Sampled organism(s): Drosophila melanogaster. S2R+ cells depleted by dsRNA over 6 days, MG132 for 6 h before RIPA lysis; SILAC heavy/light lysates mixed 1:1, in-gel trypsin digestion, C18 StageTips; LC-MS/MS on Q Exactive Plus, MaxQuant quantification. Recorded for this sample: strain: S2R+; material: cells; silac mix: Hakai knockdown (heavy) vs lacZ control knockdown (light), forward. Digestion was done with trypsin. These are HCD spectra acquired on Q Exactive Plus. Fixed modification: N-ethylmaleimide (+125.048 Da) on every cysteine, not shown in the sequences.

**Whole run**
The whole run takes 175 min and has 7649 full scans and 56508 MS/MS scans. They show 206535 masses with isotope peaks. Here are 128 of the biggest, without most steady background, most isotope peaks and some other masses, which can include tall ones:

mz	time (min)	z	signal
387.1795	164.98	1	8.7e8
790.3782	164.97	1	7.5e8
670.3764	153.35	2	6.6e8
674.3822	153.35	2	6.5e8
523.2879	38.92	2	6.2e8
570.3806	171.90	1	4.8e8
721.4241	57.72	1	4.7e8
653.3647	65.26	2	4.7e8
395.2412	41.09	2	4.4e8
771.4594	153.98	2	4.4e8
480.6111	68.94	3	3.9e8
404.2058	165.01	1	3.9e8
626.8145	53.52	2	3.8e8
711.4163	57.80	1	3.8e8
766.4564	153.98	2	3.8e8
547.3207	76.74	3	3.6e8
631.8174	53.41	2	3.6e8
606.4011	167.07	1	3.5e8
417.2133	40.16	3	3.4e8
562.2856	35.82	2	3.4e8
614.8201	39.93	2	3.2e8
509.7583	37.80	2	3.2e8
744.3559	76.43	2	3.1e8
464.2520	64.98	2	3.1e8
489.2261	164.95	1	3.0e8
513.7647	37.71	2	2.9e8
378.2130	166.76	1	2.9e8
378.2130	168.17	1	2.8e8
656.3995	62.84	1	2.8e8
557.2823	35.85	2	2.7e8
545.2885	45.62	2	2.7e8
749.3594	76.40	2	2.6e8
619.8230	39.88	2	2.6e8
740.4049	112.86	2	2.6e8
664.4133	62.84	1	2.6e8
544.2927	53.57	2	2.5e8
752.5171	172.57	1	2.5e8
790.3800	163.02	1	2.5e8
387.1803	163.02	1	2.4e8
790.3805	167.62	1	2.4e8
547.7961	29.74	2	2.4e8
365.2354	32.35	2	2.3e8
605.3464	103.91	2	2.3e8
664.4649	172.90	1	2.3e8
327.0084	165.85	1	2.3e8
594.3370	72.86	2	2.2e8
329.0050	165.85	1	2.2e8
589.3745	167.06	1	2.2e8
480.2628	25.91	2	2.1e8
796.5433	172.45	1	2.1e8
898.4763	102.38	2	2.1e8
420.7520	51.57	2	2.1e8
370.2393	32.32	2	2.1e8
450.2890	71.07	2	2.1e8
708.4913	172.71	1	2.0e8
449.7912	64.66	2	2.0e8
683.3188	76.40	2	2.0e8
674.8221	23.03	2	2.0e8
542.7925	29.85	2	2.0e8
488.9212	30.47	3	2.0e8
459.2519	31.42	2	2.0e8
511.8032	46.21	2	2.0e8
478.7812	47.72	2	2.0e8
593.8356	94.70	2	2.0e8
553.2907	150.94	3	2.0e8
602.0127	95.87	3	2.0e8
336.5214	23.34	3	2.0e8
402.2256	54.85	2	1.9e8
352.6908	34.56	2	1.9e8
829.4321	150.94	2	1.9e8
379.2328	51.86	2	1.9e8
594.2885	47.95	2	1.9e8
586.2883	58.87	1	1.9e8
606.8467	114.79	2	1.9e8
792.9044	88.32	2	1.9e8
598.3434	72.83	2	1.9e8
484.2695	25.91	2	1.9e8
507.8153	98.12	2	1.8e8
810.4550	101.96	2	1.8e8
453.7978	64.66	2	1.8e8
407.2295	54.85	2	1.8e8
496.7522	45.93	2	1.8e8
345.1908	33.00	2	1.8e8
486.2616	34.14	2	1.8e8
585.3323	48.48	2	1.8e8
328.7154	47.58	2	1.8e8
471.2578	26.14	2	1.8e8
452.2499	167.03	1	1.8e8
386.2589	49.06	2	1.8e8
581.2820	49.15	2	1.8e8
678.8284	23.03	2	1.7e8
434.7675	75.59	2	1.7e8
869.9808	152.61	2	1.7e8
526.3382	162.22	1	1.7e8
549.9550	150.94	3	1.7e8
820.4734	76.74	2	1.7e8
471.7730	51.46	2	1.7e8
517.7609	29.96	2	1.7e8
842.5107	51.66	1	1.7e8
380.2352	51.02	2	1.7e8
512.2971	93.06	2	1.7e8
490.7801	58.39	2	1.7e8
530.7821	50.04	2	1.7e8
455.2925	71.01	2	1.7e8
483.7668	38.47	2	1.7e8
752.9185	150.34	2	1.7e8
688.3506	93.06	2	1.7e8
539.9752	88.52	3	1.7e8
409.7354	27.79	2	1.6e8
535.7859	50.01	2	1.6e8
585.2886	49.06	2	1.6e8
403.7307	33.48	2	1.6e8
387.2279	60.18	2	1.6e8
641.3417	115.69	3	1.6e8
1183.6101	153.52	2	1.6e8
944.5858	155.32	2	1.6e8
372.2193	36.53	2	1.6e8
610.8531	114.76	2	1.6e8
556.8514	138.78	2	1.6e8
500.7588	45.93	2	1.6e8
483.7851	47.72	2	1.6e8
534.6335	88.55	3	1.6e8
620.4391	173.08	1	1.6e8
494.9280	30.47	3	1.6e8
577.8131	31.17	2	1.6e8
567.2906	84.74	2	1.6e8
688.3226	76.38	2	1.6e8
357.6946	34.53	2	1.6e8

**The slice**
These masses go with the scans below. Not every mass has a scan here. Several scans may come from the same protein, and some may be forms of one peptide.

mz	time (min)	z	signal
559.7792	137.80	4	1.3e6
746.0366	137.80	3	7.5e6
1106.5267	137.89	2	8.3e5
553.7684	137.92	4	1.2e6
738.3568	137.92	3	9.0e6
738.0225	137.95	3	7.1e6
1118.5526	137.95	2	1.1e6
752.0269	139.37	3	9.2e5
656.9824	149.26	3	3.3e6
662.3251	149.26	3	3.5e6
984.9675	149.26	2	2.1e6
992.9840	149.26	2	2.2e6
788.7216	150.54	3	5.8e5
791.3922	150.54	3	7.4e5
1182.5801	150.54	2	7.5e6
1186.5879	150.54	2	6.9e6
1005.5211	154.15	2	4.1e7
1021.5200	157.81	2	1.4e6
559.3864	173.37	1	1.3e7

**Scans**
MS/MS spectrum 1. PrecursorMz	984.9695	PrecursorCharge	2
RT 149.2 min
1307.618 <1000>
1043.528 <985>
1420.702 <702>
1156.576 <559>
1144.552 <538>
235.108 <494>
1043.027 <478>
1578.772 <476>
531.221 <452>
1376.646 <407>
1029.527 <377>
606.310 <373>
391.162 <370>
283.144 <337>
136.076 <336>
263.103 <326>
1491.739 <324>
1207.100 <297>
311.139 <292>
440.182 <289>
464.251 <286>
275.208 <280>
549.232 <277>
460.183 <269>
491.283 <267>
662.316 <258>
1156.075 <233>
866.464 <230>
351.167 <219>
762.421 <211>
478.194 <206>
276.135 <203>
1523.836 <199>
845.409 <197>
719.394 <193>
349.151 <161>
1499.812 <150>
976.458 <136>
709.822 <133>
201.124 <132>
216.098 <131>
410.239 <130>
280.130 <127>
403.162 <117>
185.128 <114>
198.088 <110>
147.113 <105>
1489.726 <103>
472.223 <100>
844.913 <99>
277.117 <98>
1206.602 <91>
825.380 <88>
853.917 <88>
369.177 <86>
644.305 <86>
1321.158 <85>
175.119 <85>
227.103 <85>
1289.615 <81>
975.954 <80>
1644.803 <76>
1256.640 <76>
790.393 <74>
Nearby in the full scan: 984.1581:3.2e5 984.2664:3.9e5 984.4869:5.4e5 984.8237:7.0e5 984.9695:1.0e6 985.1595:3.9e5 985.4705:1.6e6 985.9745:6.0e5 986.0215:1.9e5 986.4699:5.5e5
Ions assigned:
mz,ion
147.113,y(1) +K
275.208,y(2) +K
491.283,y(4) +TD
606.310,y(5) +D
719.394,y(6) +I
866.464,y(7) +F
1029.527,y(8) +Y
1144.552,y(9) +D
1307.618,y(10) +Y
1420.702,y(11) +L
1491.739,y(12) +A
1578.772,y(13) +S
853.917,y(14)^2 +Q
263.103,b(2) +DF
391.162,b(3) +Q
478.194,b(4) +S
549.232,b(5) +A
662.316,b(6) +L
825.380,b(7) +Y
1289.615,y(10)-H2O
844.913,y(14)-H2O^2
845.409,y(14)-NH3^2
460.183,b(4)-H2O
531.221,b(5)-H2O
644.305,b(6)-H2O
235.108,a(2)
975.954,p-H2O^2
976.458,p-NH3^2
185.128,internal AL
198.088,internal QS-H2O
216.098,internal QS
276.135,internal FQ
283.144,internal YF-CO
311.139,internal YF
136.076,immonium Y
Peptide matches:
- DFQSALYDYFIDTDKK (prob. 99%)
Protein: Leukotriene A(4) hydrolase (pepCG10602, Q9VJ39)

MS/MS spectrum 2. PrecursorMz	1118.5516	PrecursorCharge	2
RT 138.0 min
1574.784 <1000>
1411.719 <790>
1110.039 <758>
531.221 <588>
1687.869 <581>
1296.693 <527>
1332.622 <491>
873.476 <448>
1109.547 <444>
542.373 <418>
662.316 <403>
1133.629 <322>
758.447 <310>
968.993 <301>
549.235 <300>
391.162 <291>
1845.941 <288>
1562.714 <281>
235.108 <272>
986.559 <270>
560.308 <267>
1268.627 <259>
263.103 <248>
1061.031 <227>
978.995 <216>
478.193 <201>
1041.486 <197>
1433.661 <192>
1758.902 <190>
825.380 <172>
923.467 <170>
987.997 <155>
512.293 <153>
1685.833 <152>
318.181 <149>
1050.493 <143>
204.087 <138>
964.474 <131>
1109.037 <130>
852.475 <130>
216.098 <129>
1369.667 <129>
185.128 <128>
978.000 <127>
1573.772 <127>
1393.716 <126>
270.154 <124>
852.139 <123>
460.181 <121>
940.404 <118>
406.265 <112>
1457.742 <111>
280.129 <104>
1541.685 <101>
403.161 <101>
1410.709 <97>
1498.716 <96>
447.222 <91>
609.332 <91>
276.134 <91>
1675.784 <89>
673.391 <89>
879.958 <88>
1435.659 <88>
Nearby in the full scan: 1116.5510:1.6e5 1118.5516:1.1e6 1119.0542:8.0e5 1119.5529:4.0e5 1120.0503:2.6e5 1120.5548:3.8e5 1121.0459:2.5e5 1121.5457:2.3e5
Against scan 1, this peptide measures about 267.16 Da heavier. Recurring here: that scan's b(2), b(3), b(4), b(5), b(6) and b(7). Shifted by that mass: scan 1's y(2) to 542.373 (y(4) here), y(4) to 758.447 (y(6) here), y(5) to 873.476 (y(7) here), y(6) to 986.559 (y(8) here), y(7) to 1133.629 (y(9) here).
Ions assigned:
mz,ion
270.154,y(2) +DK(+8.01)
406.265,y(3) +K(+8.01)
542.373,y(4) +K(+8.01)
758.447,y(6) +TD
873.476,y(7) +D
986.559,y(8) +I
1133.629,y(9) +F
1296.693,y(10) +Y
1411.719,y(11) +D
1574.784,y(12) +Y
1687.869,y(13) +L
1758.902,y(14) +A
879.958,y(14)^2
1845.941,y(15) +S
923.467,y(15)^2
1061.031,y(17)^2 +FQ
263.103,b(2) +DF
391.162,b(3) +Q
478.193,b(4) +S
549.235,b(5) +A
662.316,b(6) +L
825.380,b(7) +Y
940.404,b(8) +D
1041.486,b(17)^2
1393.716,y(11)-H2O
978.995,y(16)-NH3^2
460.181,b(4)-H2O
531.221,b(5)-H2O
235.108,a(2)
1109.547,p-H2O^2
1110.039,p-NH3^2
185.128,internal AL
216.098,internal QS
276.134,internal FQ
Peptide matches:
- DFQSALYDYFIDTDK(+8.01)K(+8.01)DK(+8.01) (prob. 99%)
Protein: Leukotriene A(4) hydrolase (pepCG10602, Q9VJ39)

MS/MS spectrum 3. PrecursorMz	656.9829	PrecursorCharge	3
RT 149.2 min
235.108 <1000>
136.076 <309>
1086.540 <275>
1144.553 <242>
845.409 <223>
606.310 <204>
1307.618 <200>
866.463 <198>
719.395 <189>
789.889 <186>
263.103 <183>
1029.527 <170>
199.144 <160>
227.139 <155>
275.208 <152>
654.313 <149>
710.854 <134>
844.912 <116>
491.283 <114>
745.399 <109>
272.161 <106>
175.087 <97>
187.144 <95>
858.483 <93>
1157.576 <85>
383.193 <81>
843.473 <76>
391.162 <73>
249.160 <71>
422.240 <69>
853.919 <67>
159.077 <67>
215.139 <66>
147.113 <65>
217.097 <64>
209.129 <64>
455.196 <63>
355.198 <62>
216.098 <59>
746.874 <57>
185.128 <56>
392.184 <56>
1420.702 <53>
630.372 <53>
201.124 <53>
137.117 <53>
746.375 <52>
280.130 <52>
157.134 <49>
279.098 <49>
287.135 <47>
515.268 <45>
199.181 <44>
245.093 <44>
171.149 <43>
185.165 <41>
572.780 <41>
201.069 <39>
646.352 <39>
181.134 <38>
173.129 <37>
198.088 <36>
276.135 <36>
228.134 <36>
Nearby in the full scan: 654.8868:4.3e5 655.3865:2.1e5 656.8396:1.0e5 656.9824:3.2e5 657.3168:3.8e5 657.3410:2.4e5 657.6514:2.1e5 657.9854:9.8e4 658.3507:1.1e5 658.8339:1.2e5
Same neutral mass as scan 1, at another charge and at about the same time. Shared peaks include that scan's y(5), y(6), y(7), y(8), y(9), y(10), y(11) and y(14)^2.
Ions assigned:
mz,ion
147.113,y(1) +K
275.208,y(2) +K
491.283,y(4) +TD
606.310,y(5) +D
719.395,y(6) +I
866.463,y(7) +F
1029.527,y(8) +Y
515.268,y(8)^2
1144.553,y(9) +D
572.780,y(9)^2
1307.618,y(10) +Y
654.313,y(10)^2
1420.702,y(11) +L
710.854,y(11)^2
746.375,y(12)^2 +A
789.889,y(13)^2 +S
853.919,y(14)^2 +Q
263.103,b(2) +DF
391.162,b(3) +Q
844.912,y(14)-H2O^2
845.409,y(14)-NH3^2
245.093,b(2)-H2O
235.108,a(2)
157.134,internal AL-CO
159.077,internal SA
185.128,internal AL
198.088,internal QS-H2O
216.098,internal QS
272.161,internal SAL
276.135,internal FQ
279.098,internal YD
287.135,internal QSA
392.184,internal LYD
136.076,immonium Y
746.874,y(12)^2+i
Peptide matches:
- DFQSALYDYFIDTDKK (prob. 99%)
Protein: Leukotriene A(4) hydrolase (pepCG10602, Q9VJ39)

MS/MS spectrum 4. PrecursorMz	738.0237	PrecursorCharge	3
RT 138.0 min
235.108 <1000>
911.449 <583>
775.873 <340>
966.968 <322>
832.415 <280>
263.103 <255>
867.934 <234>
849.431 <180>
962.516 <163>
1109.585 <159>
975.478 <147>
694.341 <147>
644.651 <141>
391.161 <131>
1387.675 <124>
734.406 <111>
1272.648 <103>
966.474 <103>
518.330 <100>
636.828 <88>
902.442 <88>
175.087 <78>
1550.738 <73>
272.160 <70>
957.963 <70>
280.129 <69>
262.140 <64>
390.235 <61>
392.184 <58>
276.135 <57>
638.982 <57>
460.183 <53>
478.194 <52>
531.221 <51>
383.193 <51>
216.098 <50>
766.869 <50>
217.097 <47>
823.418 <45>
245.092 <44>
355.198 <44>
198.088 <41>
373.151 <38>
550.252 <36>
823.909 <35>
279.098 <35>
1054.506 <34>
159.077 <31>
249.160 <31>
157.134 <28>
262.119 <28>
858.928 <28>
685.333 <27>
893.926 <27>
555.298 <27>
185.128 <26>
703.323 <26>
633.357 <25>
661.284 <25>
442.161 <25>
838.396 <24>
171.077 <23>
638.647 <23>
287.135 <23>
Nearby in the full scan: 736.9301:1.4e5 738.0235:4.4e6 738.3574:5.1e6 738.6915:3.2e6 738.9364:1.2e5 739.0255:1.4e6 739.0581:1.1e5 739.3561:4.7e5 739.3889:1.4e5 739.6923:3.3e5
Against scan 2, the neutral mass is about 24.04 Da lighter. Recurring here: that scan's b(2), b(3) and b(4). Shifted by that mass: scan 2's y(4) to 518.330, y(6) to 734.406, y(7) to 849.431, y(8) to 962.516, y(9) to 1109.585.
Ions assigned:
mz,ion
262.140,y(2) +DK
390.235,y(3) +K
518.330,y(4) +K
633.357,y(5) +D
734.406,y(6) +T
849.431,y(7) +D
962.516,y(8) +I
1109.585,y(9) +F
555.298,y(9)^2
1272.648,y(10) +Y
636.828,y(10)^2
1387.675,y(11) +D
694.341,y(11)^2
1550.738,y(12) +Y
775.873,y(12)^2
832.415,y(13)^2 +L
867.934,y(14)^2 +A
911.449,y(15)^2 +S
975.478,y(16)^2 +Q
263.103,b(2) +DF
391.161,b(3) +Q
478.194,b(4) +S
685.333,y(11)-H2O^2
766.869,y(12)-H2O^2
823.909,y(13)-NH3^2
858.928,y(14)-H2O^2
902.442,y(15)-H2O^2
966.474,y(16)-H2O^2
245.092,b(2)-H2O
373.151,b(3)-H2O
460.183,b(4)-H2O
531.221,b(5)-H2O
235.108,a(2)
157.134,internal AL-CO
159.077,internal SA
185.128,internal AL
198.088,internal QS-H2O
216.098,internal QS
272.160,internal SAL
276.135,internal FQ
279.098,internal YD
287.135,internal QSA
392.184,internal LYD
442.161,internal YDY
Peptide matches:
- DFQSALYDYFIDTDKKDK (prob. 99%)
Protein: Leukotriene A(4) hydrolase (pepCG10602, Q9VJ39)

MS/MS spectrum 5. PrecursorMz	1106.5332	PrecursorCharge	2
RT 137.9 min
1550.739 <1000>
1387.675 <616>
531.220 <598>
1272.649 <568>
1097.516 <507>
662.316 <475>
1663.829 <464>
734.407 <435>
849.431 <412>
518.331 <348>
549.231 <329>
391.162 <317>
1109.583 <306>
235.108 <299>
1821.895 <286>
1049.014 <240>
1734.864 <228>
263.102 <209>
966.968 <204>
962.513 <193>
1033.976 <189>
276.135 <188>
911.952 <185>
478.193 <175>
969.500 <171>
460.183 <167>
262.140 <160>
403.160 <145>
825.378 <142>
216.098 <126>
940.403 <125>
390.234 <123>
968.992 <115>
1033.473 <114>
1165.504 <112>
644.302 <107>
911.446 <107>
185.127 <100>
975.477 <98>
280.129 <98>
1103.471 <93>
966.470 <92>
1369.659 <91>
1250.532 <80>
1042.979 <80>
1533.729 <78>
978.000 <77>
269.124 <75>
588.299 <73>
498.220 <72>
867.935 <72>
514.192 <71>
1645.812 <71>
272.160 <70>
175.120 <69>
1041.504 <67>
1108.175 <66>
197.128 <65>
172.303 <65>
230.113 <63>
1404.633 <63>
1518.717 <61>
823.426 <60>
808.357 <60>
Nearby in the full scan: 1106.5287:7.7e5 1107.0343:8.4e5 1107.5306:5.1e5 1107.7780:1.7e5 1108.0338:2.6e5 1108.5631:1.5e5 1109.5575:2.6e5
The same neutral mass as scan 4, at another charge and at about the same time. Recurring here: scan 4's y(8), y(9), y(10), y(11), y(12), y(14)^2, y(15)^2 and y(16)^2.
Ions assigned:
mz,ion
262.140,y(2) +DK
390.234,y(3) +K
518.331,y(4) +K
734.407,y(6) +TD
849.431,y(7) +D
962.513,y(8) +I
1109.583,y(9) +F
1272.649,y(10) +Y
1387.675,y(11) +D
1550.739,y(12) +Y
1663.829,y(13) +L
1734.864,y(14) +A
867.935,y(14)^2
1821.895,y(15) +S
911.446,y(15)^2
975.477,y(16)^2 +Q
1049.014,y(17)^2 +F
263.102,b(2) +DF
391.162,b(3) +Q
478.193,b(4) +S
549.231,b(5) +A
662.316,b(6) +L
825.378,b(7) +Y
940.403,b(8) +D
1103.471,b(9) +Y
1250.532,b(10) +F
1033.473,b(17)^2
1369.659,y(11)-H2O
1645.812,y(13)-H2O
966.470,y(16)-H2O^2
460.183,b(4)-H2O
531.220,b(5)-H2O
644.302,b(6)-H2O
808.357,b(7)-NH3
235.108,a(2)
1097.516,p-H2O^2
185.127,internal AL
216.098,internal QS
272.160,internal SAL
276.135,internal FQ
911.952,y(15)^2+i
966.968,y(16)-H2O^2+i
1033.976,b(17)^2+i
Peptide matches:
- DFQSALYDYFIDTDKKDK (prob. 99%)
Protein: Leukotriene A(4) hydrolase (pepCG10602, Q9VJ39)

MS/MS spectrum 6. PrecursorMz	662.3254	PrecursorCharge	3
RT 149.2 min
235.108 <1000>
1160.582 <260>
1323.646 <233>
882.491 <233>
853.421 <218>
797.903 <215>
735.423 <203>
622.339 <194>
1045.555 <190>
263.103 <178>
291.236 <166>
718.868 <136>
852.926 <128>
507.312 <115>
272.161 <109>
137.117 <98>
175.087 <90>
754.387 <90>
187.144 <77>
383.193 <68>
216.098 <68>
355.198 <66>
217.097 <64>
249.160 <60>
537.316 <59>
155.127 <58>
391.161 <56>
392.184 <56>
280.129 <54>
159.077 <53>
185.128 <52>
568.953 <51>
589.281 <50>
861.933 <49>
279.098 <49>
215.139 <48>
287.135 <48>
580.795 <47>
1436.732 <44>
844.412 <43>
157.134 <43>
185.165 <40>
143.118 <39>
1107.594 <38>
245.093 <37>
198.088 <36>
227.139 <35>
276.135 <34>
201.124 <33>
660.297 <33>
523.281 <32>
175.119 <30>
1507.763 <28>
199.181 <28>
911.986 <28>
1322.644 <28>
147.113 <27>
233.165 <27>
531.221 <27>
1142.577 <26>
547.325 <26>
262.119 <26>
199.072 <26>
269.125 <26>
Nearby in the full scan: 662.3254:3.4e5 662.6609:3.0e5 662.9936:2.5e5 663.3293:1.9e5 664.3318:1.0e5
Against scan 3, the neutral mass is about 16.03 Da heavier. Recurring here: scan 3's b(2) and b(3). Shifted by that mass: scan 3's y(2) to 291.236, y(4) to 507.312, y(5) to 622.339, y(6) to 735.423, y(7) to 882.491.
Ions assigned:
mz,ion
155.127,y(1) +K(+8.01)
291.236,y(2) +K(+8.01)
507.312,y(4) +TD
622.339,y(5) +D
735.423,y(6) +I
882.491,y(7) +F
1045.555,y(8) +Y
523.281,y(8)^2
1160.582,y(9) +D
580.795,y(9)^2
1323.646,y(10) +Y
1436.732,y(11) +L
718.868,y(11)^2
1507.763,y(12) +A
754.387,y(12)^2
797.903,y(13)^2 +S
861.933,y(14)^2 +Q
263.103,b(2) +DF
391.161,b(3) +Q
137.117,y(1)-H2O
1142.577,y(9)-H2O
852.926,y(14)-H2O^2
853.421,y(14)-NH3^2
245.093,b(2)-H2O
531.221,b(5)-H2O
235.108,a(2)
157.134,internal AL-CO
159.077,internal SA
185.128,internal AL
198.088,internal QS-H2O
216.098,internal QS
269.125,internal QSA-H2O
272.161,internal SAL
276.135,internal FQ
279.098,internal YD
287.135,internal QSA
392.184,internal LYD
Peptide matches:
- DFQSALYDYFIDTDK(+8.01)K(+8.01) (prob. 99%)
Protein: Leukotriene A(4) hydrolase (pepCG10602, Q9VJ39)

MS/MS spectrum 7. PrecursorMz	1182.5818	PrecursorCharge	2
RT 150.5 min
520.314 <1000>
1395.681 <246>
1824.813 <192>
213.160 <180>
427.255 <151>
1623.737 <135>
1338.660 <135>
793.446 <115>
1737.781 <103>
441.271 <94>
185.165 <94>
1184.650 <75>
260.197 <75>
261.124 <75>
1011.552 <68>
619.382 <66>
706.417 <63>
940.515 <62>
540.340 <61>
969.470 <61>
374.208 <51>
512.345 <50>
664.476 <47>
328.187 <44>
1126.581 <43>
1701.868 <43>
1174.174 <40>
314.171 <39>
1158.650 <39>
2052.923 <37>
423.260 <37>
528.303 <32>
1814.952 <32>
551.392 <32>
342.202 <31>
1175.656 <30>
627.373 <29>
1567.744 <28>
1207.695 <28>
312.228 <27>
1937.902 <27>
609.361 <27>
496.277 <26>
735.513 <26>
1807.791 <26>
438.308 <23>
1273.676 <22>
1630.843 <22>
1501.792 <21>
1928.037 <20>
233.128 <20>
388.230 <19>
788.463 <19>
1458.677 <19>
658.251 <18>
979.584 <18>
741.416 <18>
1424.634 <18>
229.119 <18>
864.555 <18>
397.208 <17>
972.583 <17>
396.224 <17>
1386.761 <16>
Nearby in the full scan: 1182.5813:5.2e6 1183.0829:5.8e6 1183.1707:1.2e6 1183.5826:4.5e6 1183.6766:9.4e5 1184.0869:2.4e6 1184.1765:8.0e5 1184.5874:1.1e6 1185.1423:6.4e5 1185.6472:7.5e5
Ions assigned:
mz,ion
260.197,y(2) +IK
423.260,y(3) +Y
520.314,y(4) +P
619.382,y(5) +V
706.417,y(6) +S
793.446,y(7) +S
940.515,y(8) +F
1011.552,y(9) +A
1126.581,y(10) +D
1338.660,y(12) +PD
1395.681,y(13) +G
1623.737,y(14) +C
1737.781,y(15) +N
1824.813,y(16) +S
1937.902,y(17) +L
2052.923,y(18) +D
213.160,b(2) +LV
312.228,b(3) +V
427.255,b(4) +D
540.340,b(5) +L
627.373,b(6) +S
741.416,b(7) +N
969.470,b(8) +C
1424.634,b(13)
1807.791,y(16)-NH3
609.361,b(6)-H2O
185.165,a(2)
512.345,a(5)
229.119,internal DL
233.128,internal PY-CO
261.124,internal PY
314.171,internal VVD
328.187,internal VDL
374.208,internal PYI
Peptide matches:
- LVVDLSNCGPDDAFSSVPYIK (prob. 99%)
Protein: Leukotriene A(4) hydrolase (pepCG10602, Q9VJ39)
Probable co-eluting peptide: KPLVIIAEDIDGEALSTLVVNR [z=2] - y(3) 388.230, b(4) 438.308, b(5) 551.392, b(6) 664.476, b(7) 735.513, y(7) 788.463, b(8) 864.555, y(9) 972.583, b(9) 979.584, y(11) 1158.650, b(11) 1207.695, y(12) 1273.676, y(13) 1386.761, y(14) 1501.792, y(16) 1701.868, y(17) 1814.952, y(18) 1928.037

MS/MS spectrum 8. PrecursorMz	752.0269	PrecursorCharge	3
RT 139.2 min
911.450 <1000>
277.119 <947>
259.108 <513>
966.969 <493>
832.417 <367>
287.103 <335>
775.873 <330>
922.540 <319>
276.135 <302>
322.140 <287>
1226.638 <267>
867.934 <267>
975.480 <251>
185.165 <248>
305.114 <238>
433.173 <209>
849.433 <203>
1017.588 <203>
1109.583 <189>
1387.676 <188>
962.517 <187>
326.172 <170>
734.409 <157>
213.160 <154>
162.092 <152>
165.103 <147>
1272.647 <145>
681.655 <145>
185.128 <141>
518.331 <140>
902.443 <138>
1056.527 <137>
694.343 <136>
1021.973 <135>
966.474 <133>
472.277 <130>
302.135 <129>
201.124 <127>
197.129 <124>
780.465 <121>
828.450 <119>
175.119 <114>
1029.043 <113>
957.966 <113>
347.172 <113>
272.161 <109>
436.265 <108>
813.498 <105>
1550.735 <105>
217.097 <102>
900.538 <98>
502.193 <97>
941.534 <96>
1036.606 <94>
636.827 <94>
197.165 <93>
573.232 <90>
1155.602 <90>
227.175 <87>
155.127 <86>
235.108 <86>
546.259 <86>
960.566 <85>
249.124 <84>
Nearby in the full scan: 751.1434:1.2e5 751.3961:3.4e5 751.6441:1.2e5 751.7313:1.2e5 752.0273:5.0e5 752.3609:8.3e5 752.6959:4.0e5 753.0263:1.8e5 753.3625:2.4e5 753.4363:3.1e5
Relative to scan 5, this peptide measures about 42.01 Da heavier. The peaks in common include scan 5's y(8), y(9), y(10), y(11), y(12), y(14)^2, y(15)^2 and y(16)^2. Shifted by that mass: that scan's b(2) to 305.114, b(3) to 433.173.
Ions assigned:
mz,ion
518.331,y(4)
734.409,y(6) +TD
849.433,y(7) +D
962.517,y(8) +I
1109.583,y(9) +F
1272.647,y(10) +Y
636.827,y(10)^2
1387.676,y(11) +D
694.343,y(11)^2
1550.735,y(12) +Y
775.873,y(12)^2
832.417,y(13)^2 +L
867.934,y(14)^2 +A
911.450,y(15)^2 +S
975.480,y(16)^2 +Q
305.114,b(2) +(+42.01)-DF
433.173,b(3) +Q
902.443,y(15)-H2O^2
966.474,y(16)-H2O^2
966.969,y(16)-NH3^2
287.103,b(2)-H2O
502.193,b(4)-H2O
573.232,b(5)-H2O
277.119,a(2)
185.128,internal AL
272.161,internal SAL
276.135,internal FQ
Peptide matches:
- (+42.01)-DFQSALYDYFIDTDKKDK (prob. 80%)
Protein: Leukotriene A(4) hydrolase (pepCG10602, Q9VJ39), if the peptide is right

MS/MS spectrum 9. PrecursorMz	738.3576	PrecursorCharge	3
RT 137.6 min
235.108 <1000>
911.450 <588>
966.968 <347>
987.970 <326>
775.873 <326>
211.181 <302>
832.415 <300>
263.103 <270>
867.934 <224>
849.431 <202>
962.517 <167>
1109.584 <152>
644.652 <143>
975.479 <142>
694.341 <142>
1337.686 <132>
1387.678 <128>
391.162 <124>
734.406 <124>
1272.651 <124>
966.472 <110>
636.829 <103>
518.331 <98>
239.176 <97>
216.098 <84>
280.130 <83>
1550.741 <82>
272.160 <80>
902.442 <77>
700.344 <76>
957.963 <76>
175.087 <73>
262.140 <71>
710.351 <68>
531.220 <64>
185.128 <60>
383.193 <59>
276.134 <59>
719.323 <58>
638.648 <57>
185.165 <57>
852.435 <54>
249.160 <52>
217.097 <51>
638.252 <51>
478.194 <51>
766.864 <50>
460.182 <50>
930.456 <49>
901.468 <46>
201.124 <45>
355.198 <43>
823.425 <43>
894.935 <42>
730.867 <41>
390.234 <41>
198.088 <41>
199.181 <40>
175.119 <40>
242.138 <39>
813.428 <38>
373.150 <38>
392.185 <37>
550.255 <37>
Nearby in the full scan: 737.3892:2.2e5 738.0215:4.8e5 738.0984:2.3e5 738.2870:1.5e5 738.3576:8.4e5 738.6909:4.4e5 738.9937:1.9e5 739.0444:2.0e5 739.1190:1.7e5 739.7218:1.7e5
Ions assigned:
mz,ion
262.140,y(2) +DK
390.234,y(3) +K
518.331,y(4) +K
734.406,y(6) +TD
849.431,y(7) +D
962.517,y(8) +I
1109.584,y(9) +F
1272.651,y(10) +Y
636.829,y(10)^2
1387.678,y(11) +D
694.341,y(11)^2
1550.741,y(12) +Y
775.873,y(12)^2
832.415,y(13)^2 +L
867.934,y(14)^2 +A
911.450,y(15)^2 +S
975.479,y(16)^2 +Q
263.103,b(2) +DF
391.162,b(3) +Q
478.194,b(4) +S
766.864,y(12)-H2O^2
902.442,y(15)-H2O^2
966.472,y(16)-H2O^2
373.150,b(3)-H2O
460.182,b(4)-H2O
531.220,b(5)-H2O
235.108,a(2)
185.128,internal AL
198.088,internal QS-H2O
216.098,internal QS
272.160,internal SAL
276.134,internal FQ
392.185,internal LYD
966.968,y(16)-H2O^2+i
Peptide matches:
- DFQSALYDYFIDTDKKDK selected as M+1 (prob. 99%)
Protein: Leukotriene A(4) hydrolase (pepCG10602, Q9VJ39)

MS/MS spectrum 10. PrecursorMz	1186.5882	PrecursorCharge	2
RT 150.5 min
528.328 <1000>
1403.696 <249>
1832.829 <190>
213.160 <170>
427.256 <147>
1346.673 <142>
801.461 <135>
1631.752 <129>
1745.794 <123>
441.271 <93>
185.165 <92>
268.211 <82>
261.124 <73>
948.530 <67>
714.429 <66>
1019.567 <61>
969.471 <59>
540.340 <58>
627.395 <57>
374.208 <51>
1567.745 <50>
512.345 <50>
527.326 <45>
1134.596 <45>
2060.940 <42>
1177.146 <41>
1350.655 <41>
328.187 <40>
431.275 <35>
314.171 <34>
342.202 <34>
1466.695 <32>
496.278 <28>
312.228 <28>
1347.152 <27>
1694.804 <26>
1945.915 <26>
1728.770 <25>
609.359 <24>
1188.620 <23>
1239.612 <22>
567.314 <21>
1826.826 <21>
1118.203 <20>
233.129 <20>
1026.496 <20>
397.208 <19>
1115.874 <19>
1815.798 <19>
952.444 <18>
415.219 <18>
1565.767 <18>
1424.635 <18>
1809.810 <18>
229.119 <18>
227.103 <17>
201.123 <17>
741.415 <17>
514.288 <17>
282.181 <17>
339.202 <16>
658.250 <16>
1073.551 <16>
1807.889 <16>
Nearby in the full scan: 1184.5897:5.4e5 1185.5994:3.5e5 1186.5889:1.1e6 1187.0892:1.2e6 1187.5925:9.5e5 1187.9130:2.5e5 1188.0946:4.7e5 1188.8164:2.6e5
Relative to scan 7, this peptide measures about 8.01 Da heavier. The peaks in common include that scan's b(2), b(3), b(4), b(5), b(7), b(8) and b(13). Moved by the same mass: that scan's y(2) to 268.211, y(3) to 431.275, y(4) to 528.328, y(5) to 627.395, y(6) to 714.429.
Ions assigned:
mz,ion
268.211,y(2) +IK(+8.01)
431.275,y(3) +Y
528.328,y(4) +P
627.395,y(5) +V
714.429,y(6) +S
801.461,y(7) +S
948.530,y(8) +F
1019.567,y(9) +A
1134.596,y(10) +D
1346.673,y(12) +PD
1403.696,y(13) +G
1631.752,y(14) +C
1832.829,y(16) +SN
1945.915,y(17) +L
2060.940,y(18) +D
213.160,b(2) +LV
312.228,b(3) +V
427.256,b(4) +D
540.340,b(5) +L
741.415,b(7) +SN
969.471,b(8) +C
1026.496,b(9) +G
1424.635,b(13)
1815.798,y(16)-NH3
609.359,b(6)-H2O
952.444,b(8)-NH3
1826.826,b(17)-H2O
185.165,a(2)
512.345,a(5)
201.123,internal LS
229.119,internal DL
233.129,internal PY-CO
261.124,internal PY
314.171,internal VVD
328.187,internal VDL
374.208,internal PYI
415.219,internal VDLS
Peptide matches:
- LVVDLSNCGPDDAFSSVPYIK(+8.01) (prob. 99%)
Protein: Leukotriene A(4) hydrolase (pepCG10602, Q9VJ39)

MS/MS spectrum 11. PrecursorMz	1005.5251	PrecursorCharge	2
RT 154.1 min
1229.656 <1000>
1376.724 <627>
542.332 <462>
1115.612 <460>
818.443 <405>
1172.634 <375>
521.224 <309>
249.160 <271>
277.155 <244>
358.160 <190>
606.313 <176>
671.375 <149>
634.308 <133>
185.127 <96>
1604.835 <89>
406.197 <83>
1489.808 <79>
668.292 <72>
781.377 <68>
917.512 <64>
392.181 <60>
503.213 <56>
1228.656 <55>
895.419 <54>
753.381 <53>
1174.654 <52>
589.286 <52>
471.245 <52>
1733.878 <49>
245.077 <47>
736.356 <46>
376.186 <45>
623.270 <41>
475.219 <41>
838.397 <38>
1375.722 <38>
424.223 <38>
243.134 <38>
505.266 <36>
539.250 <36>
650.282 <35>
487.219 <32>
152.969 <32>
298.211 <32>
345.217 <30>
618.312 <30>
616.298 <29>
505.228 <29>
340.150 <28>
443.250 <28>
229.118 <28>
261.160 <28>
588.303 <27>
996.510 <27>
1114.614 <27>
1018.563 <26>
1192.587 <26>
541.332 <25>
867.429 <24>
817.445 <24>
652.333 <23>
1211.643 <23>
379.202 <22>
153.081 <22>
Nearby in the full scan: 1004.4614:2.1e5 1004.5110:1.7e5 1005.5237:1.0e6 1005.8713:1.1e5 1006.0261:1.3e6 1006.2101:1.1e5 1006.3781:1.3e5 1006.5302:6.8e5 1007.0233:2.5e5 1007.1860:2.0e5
Ions assigned:
mz,ion
185.127,y(1) +R(+10.01)
298.211,y(2) +L
542.332,y(4) +PF
671.375,y(5) +E
818.443,y(6) +F
917.512,y(7) +V
1018.563,y(8) +T
1115.612,y(9) +P
1172.634,y(10) +G
1229.656,y(11) +G
1376.724,y(12) +F
1489.808,y(13) +L
1604.835,y(14) +D
1733.878,y(15) +E
277.155,b(2) +YL
406.197,b(3) +E
521.224,b(4) +D
634.308,b(5) +L
781.377,b(6) +F
838.397,b(7) +G
895.419,b(8) +G
1192.587,b(11) +PTV
1211.643,y(11)-H2O
503.213,b(4)-H2O
616.298,b(5)-H2O
249.160,a(2)
606.313,a(5)
753.381,a(6)
867.429,a(8)
996.510,p-H2O^2
229.118,internal DL
243.134,internal LE
245.077,internal ED
261.160,internal LF
340.150,internal LED-H2O
358.160,internal LED
376.186,internal DLF
471.245,internal LEDL
505.228,internal EDLF
Peptide matches:
- YLEDLFGGPTVFEPFLR(+10.01) (prob. 90%)
Protein: Leukotriene A(4) hydrolase (pepCG10602, Q9VJ39)

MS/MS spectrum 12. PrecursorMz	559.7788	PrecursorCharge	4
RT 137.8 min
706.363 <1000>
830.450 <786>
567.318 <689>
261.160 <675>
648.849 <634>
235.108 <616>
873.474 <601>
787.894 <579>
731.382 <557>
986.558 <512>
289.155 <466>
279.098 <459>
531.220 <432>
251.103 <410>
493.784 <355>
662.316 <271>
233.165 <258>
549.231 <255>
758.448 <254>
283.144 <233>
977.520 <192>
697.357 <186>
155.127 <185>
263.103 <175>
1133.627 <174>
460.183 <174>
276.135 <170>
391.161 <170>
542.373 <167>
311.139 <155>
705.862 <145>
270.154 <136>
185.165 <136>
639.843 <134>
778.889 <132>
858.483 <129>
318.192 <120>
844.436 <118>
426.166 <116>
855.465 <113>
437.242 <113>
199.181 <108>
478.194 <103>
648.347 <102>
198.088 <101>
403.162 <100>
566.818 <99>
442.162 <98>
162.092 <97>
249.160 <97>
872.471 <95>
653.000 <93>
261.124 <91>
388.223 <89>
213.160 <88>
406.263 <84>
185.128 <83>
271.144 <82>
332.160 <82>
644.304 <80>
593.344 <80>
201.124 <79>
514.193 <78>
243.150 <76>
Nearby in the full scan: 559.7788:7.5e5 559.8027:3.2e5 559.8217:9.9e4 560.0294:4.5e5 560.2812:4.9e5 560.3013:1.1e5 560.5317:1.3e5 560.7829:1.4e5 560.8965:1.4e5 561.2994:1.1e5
The same neutral mass as scan 2, at another charge and at about the same time. Shared peaks include that scan's b(6), y(2), y(3), y(4), y(6), y(7), y(8) and y(9).
Ions assigned:
mz,ion
155.127,y(1) +K(+8.01)
270.154,y(2) +D
406.263,y(3) +K(+8.01)
542.373,y(4) +K(+8.01)
758.448,y(6) +TD
873.474,y(7) +D
437.242,y(7)^2
986.558,y(8) +I
493.784,y(8)^2
1133.627,y(9) +F
567.318,y(9)^2
648.849,y(10)^2 +Y
706.363,y(11)^2 +D
787.894,y(12)^2 +Y
844.436,y(13)^2 +L
263.103,b(2) +DF
391.161,b(3) +Q
478.194,b(4) +S
549.231,b(5) +A
662.316,b(6) +L
855.465,y(7)-H2O
639.843,y(10)-H2O^2
697.357,y(11)-H2O^2
778.889,y(12)-H2O^2
460.183,b(4)-H2O
531.220,b(5)-H2O
644.304,b(6)-H2O
235.108,a(2)
185.128,internal AL
233.165,internal FI-CO
251.103,internal YD-CO
261.160,internal FI
276.135,internal FQ
279.098,internal YD
283.144,internal YF-CO
311.139,internal YF
426.166,internal DYF
442.162,internal YDY
Peptide matches:
- DFQSALYDYFIDTDK(+8.01)K(+8.01)DK(+8.01) (prob. 99%)
Protein: Leukotriene A(4) hydrolase (pepCG10602, Q9VJ39)

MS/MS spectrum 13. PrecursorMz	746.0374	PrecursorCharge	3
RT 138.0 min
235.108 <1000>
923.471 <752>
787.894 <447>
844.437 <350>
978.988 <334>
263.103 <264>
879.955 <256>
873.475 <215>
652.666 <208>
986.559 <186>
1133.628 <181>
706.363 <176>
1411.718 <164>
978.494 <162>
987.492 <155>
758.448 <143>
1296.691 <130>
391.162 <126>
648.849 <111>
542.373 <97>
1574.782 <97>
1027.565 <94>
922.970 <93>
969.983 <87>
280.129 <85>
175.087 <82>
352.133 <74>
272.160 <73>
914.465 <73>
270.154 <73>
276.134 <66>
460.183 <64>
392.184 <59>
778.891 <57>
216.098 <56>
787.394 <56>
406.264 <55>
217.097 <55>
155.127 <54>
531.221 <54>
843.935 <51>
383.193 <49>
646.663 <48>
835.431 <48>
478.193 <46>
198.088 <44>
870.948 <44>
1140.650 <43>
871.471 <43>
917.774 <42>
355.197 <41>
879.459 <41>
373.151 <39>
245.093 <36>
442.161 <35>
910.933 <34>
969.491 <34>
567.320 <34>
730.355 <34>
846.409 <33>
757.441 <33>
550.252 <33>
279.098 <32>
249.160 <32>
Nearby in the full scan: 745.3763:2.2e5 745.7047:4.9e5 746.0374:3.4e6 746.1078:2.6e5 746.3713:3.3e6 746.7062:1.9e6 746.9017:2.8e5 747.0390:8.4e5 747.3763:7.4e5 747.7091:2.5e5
Same neutral mass as scan 2, at another charge and at about the same time. Shared peaks include scan 2's y(7), y(8), y(9), y(10), y(11), y(12), y(14)^2 and y(15)^2.
Ions assigned:
mz,ion
155.127,y(1) +K(+8.01)
270.154,y(2) +D
406.264,y(3) +K(+8.01)
542.373,y(4) +K(+8.01)
758.448,y(6) +TD
873.475,y(7) +D
986.559,y(8) +I
1133.628,y(9) +F
567.320,y(9)^2
1296.691,y(10) +Y
648.849,y(10)^2
1411.718,y(11) +D
706.363,y(11)^2
1574.782,y(12) +Y
787.894,y(12)^2
844.437,y(13)^2 +L
879.955,y(14)^2 +A
923.471,y(15)^2 +S
987.492,y(16)^2 +Q
263.103,b(2) +DF
391.162,b(3) +Q
478.193,b(4) +S
778.891,y(12)-H2O^2
835.431,y(13)-H2O^2
870.948,y(14)-H2O^2
914.465,y(15)-H2O^2
978.494,y(16)-H2O^2
978.988,y(16)-NH3^2
245.093,b(2)-H2O
373.151,b(3)-H2O
460.183,b(4)-H2O
531.221,b(5)-H2O
235.108,a(2)
198.088,internal QS-H2O
216.098,internal QS
272.160,internal SAL
276.134,internal FQ
279.098,internal YD
392.184,internal LYD
442.161,internal YDY
Peptide matches:
- DFQSALYDYFIDTDK(+8.01)K(+8.01)DK(+8.01) (prob. 99%)
Protein: Leukotriene A(4) hydrolase (pepCG10602, Q9VJ39)

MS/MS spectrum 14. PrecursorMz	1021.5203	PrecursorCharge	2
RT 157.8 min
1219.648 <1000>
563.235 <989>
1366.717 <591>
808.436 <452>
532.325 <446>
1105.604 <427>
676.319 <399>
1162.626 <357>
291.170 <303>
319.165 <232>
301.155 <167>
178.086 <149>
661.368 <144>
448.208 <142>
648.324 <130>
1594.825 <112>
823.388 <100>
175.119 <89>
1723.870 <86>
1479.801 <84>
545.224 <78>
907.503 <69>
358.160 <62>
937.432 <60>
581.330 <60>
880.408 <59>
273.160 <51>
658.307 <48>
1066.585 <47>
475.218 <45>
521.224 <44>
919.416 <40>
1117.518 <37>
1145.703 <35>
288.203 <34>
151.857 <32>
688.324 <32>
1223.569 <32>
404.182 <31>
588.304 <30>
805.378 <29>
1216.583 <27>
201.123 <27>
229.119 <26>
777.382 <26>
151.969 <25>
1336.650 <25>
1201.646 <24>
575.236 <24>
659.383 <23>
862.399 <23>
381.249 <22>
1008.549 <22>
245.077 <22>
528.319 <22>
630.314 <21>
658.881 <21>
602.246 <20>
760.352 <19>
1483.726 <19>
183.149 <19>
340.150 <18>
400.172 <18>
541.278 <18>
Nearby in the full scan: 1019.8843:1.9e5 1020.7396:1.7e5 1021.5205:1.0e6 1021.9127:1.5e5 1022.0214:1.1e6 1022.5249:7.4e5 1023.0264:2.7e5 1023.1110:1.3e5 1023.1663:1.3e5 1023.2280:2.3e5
Ions assigned:
mz,ion
175.119,y(1) +R
288.203,y(2) +L
532.325,y(4) +PF
661.368,y(5) +E
808.436,y(6) +F
907.503,y(7) +V
1008.549,y(8) +T
1105.604,y(9) +P
1162.626,y(10) +G
1219.648,y(11) +G
1366.717,y(12) +F
1479.801,y(13) +L
1594.825,y(14) +D
1723.870,y(15) +E
319.165,b(2) +(+42.01)-YL
448.208,b(3) +E
563.235,b(4) +D
676.319,b(5) +L
823.388,b(6) +F
880.408,b(7) +G
937.432,b(8) +G
1201.646,y(11)-H2O
301.155,b(2)-H2O
545.224,b(4)-H2O
658.307,b(5)-H2O
805.378,b(6)-H2O
862.399,b(7)-H2O
919.416,b(8)-H2O
1117.518,b(10)-H2O
1216.583,b(11)-H2O
178.086,a(1)
291.170,a(2)
648.324,a(5)
201.123,internal TV
229.119,internal DL
245.077,internal ED
340.150,internal LED-H2O
358.160,internal LED
Peptide matches:
- (+42.01)-YLEDLFGGPTVFEPFLR (prob. 80%)
Protein: Leukotriene A(4) hydrolase (pepCG10602, Q9VJ39), if the peptide is right

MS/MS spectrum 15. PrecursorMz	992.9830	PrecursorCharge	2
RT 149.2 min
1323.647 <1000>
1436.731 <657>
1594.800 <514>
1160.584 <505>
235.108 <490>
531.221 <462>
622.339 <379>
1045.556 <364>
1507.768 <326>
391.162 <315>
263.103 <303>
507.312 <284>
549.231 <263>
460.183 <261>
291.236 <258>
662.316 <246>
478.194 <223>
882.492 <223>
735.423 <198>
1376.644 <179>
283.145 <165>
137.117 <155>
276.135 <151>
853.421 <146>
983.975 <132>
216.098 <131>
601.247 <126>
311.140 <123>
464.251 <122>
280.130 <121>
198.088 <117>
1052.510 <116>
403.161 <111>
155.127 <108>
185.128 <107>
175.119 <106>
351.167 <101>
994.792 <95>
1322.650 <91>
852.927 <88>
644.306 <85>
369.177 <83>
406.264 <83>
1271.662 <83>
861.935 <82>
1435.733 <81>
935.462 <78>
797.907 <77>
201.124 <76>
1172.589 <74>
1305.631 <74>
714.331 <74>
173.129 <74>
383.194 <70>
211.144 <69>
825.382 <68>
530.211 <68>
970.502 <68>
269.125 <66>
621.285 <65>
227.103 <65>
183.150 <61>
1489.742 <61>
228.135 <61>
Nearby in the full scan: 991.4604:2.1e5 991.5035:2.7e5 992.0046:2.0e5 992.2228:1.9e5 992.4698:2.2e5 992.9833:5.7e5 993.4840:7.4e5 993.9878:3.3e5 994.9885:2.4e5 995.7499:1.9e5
Same neutral mass as scan 6, at another charge and at about the same time. Recurring here: scan 6's y(7), y(8), y(9), y(10), y(11), y(12), y(13)^2 and y(14)^2.
Ions assigned:
mz,ion
155.127,y(1) +K(+8.01)
291.236,y(2) +K(+8.01)
406.264,y(3) +D
507.312,y(4) +T
622.339,y(5) +D
735.423,y(6) +I
882.492,y(7) +F
1045.556,y(8) +Y
1160.584,y(9) +D
1323.647,y(10) +Y
1436.731,y(11) +L
1507.768,y(12) +A
1594.800,y(13) +S
797.907,y(13)^2
861.935,y(14)^2 +Q
935.462,y(15)^2 +F
263.103,b(2) +DF
391.162,b(3) +Q
478.194,b(4) +S
549.231,b(5) +A
662.316,b(6) +L
825.382,b(7) +Y
137.117,y(1)-H2O
1305.631,y(10)-H2O
852.927,y(14)-H2O^2
853.421,y(14)-NH3^2
460.183,b(4)-H2O
531.221,b(5)-H2O
644.306,b(6)-H2O
235.108,a(2)
983.975,p-H2O^2
185.128,internal AL
198.088,internal QS-H2O
216.098,internal QS
276.135,internal FQ
283.145,internal YF-CO
311.140,internal YF
Peptide matches:
- DFQSALYDYFIDTDK(+8.01)K(+8.01) (prob. 99%)
Protein: Leukotriene A(4) hydrolase (pepCG10602, Q9VJ39)

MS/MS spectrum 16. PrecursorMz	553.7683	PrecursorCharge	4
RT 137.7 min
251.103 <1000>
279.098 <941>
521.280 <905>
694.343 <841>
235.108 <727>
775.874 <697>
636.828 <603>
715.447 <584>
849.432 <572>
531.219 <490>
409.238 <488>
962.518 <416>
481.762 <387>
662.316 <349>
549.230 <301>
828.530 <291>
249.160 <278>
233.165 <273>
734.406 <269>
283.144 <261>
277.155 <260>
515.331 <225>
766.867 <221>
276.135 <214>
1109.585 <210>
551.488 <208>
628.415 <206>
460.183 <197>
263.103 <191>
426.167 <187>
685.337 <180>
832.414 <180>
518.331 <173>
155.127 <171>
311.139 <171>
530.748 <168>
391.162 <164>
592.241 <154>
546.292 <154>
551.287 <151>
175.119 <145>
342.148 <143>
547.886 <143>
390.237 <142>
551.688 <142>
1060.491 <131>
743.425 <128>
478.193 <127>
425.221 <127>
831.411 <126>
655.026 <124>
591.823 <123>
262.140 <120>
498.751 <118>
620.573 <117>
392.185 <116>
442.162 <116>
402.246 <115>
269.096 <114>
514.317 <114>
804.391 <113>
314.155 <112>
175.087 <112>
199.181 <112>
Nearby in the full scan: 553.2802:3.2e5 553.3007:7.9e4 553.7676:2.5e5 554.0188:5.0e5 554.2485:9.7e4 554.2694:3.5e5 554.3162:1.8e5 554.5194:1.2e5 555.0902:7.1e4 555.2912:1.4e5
Same neutral mass as scan 4, at another charge and at about the same time. Shared peaks include that scan's y(6), y(7), y(8), y(9), y(10)^2, y(11)^2, y(12)^2 and y(13)^2.
Ions assigned:
mz,ion
262.140,y(2) +DK
390.237,y(3) +K
518.331,y(4) +K
734.406,y(6) +TD
849.432,y(7) +D
425.221,y(7)^2
962.518,y(8) +I
481.762,y(8)^2
1109.585,y(9) +F
636.828,y(10)^2 +Y
694.343,y(11)^2 +D
775.874,y(12)^2 +Y
832.414,y(13)^2 +L
263.103,b(2) +DF
391.162,b(3) +Q
478.193,b(4) +S
549.230,b(5) +A
662.316,b(6) +L
546.292,y(9)-H2O^2
685.337,y(11)-H2O^2
766.867,y(12)-H2O^2
460.183,b(4)-H2O
531.219,b(5)-H2O
235.108,a(2)
249.160,internal LY-CO
251.103,internal YD-CO
276.135,internal FQ
277.155,internal LY
279.098,internal YD
283.144,internal YF-CO
311.139,internal YF
392.185,internal LYD
426.167,internal DYF
442.162,internal YDY
Peptide matches:
- DFQSALYDYFIDTDKKDK (prob. 99%)
Protein: Leukotriene A(4) hydrolase (pepCG10602, Q9VJ39)

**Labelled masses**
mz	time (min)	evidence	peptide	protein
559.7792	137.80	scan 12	DFQSALYDYFIDTDK(+8.01)K(+8.01)DK(+8.01)	Leukotriene A(4) hydrolase (Q9VJ39)
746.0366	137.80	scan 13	DFQSALYDYFIDTDK(+8.01)K(+8.01)DK(+8.01)	Leukotriene A(4) hydrolase (Q9VJ39)
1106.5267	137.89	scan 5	DFQSALYDYFIDTDKKDK	Leukotriene A(4) hydrolase (Q9VJ39)
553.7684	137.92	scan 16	DFQSALYDYFIDTDKKDK	Leukotriene A(4) hydrolase (Q9VJ39)
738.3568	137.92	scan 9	DFQSALYDYFIDTDKKDK selected as M+1	Leukotriene A(4) hydrolase (Q9VJ39)
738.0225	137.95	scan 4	DFQSALYDYFIDTDKKDK	Leukotriene A(4) hydrolase (Q9VJ39)
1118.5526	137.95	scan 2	DFQSALYDYFIDTDK(+8.01)K(+8.01)DK(+8.01)	Leukotriene A(4) hydrolase (Q9VJ39)
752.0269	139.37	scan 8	(+42.01)-DFQSALYDYFIDTDKKDK (uncertain)	Leukotriene A(4) hydrolase (Q9VJ39), if the peptide is right
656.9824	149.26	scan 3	DFQSALYDYFIDTDKK	Leukotriene A(4) hydrolase (Q9VJ39)
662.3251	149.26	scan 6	DFQSALYDYFIDTDK(+8.01)K(+8.01)	Leukotriene A(4) hydrolase (Q9VJ39)
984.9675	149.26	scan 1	DFQSALYDYFIDTDKK	Leukotriene A(4) hydrolase (Q9VJ39)
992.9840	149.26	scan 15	DFQSALYDYFIDTDK(+8.01)K(+8.01)	Leukotriene A(4) hydrolase (Q9VJ39)
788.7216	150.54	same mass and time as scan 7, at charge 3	LVVDLSNCGPDDAFSSVPYIK	Leukotriene A(4) hydrolase (Q9VJ39)
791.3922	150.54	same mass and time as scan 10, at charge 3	LVVDLSNCGPDDAFSSVPYIK(+8.01)	Leukotriene A(4) hydrolase (Q9VJ39)
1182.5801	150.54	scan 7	LVVDLSNCGPDDAFSSVPYIK	Leukotriene A(4) hydrolase (Q9VJ39)
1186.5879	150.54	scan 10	LVVDLSNCGPDDAFSSVPYIK(+8.01)	Leukotriene A(4) hydrolase (Q9VJ39)
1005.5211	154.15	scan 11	YLEDLFGGPTVFEPFLR(+10.01)	Leukotriene A(4) hydrolase (Q9VJ39)
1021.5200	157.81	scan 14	(+42.01)-YLEDLFGGPTVFEPFLR (uncertain)	Leukotriene A(4) hydrolase (Q9VJ39), if the peptide is right
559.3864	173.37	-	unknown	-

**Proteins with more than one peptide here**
- Scans 1, 2, 3, 4, 5, 6, 7, 9, 10, 11, 12, 13, 15 and 16: 4 peptides of Leukotriene A(4) hydrolase (pepCG10602, Q9VJ39). These scans cover residues 435-455, 462-478 and 493-510 of its 684 residues. Scans 8 and 14 may belong here too.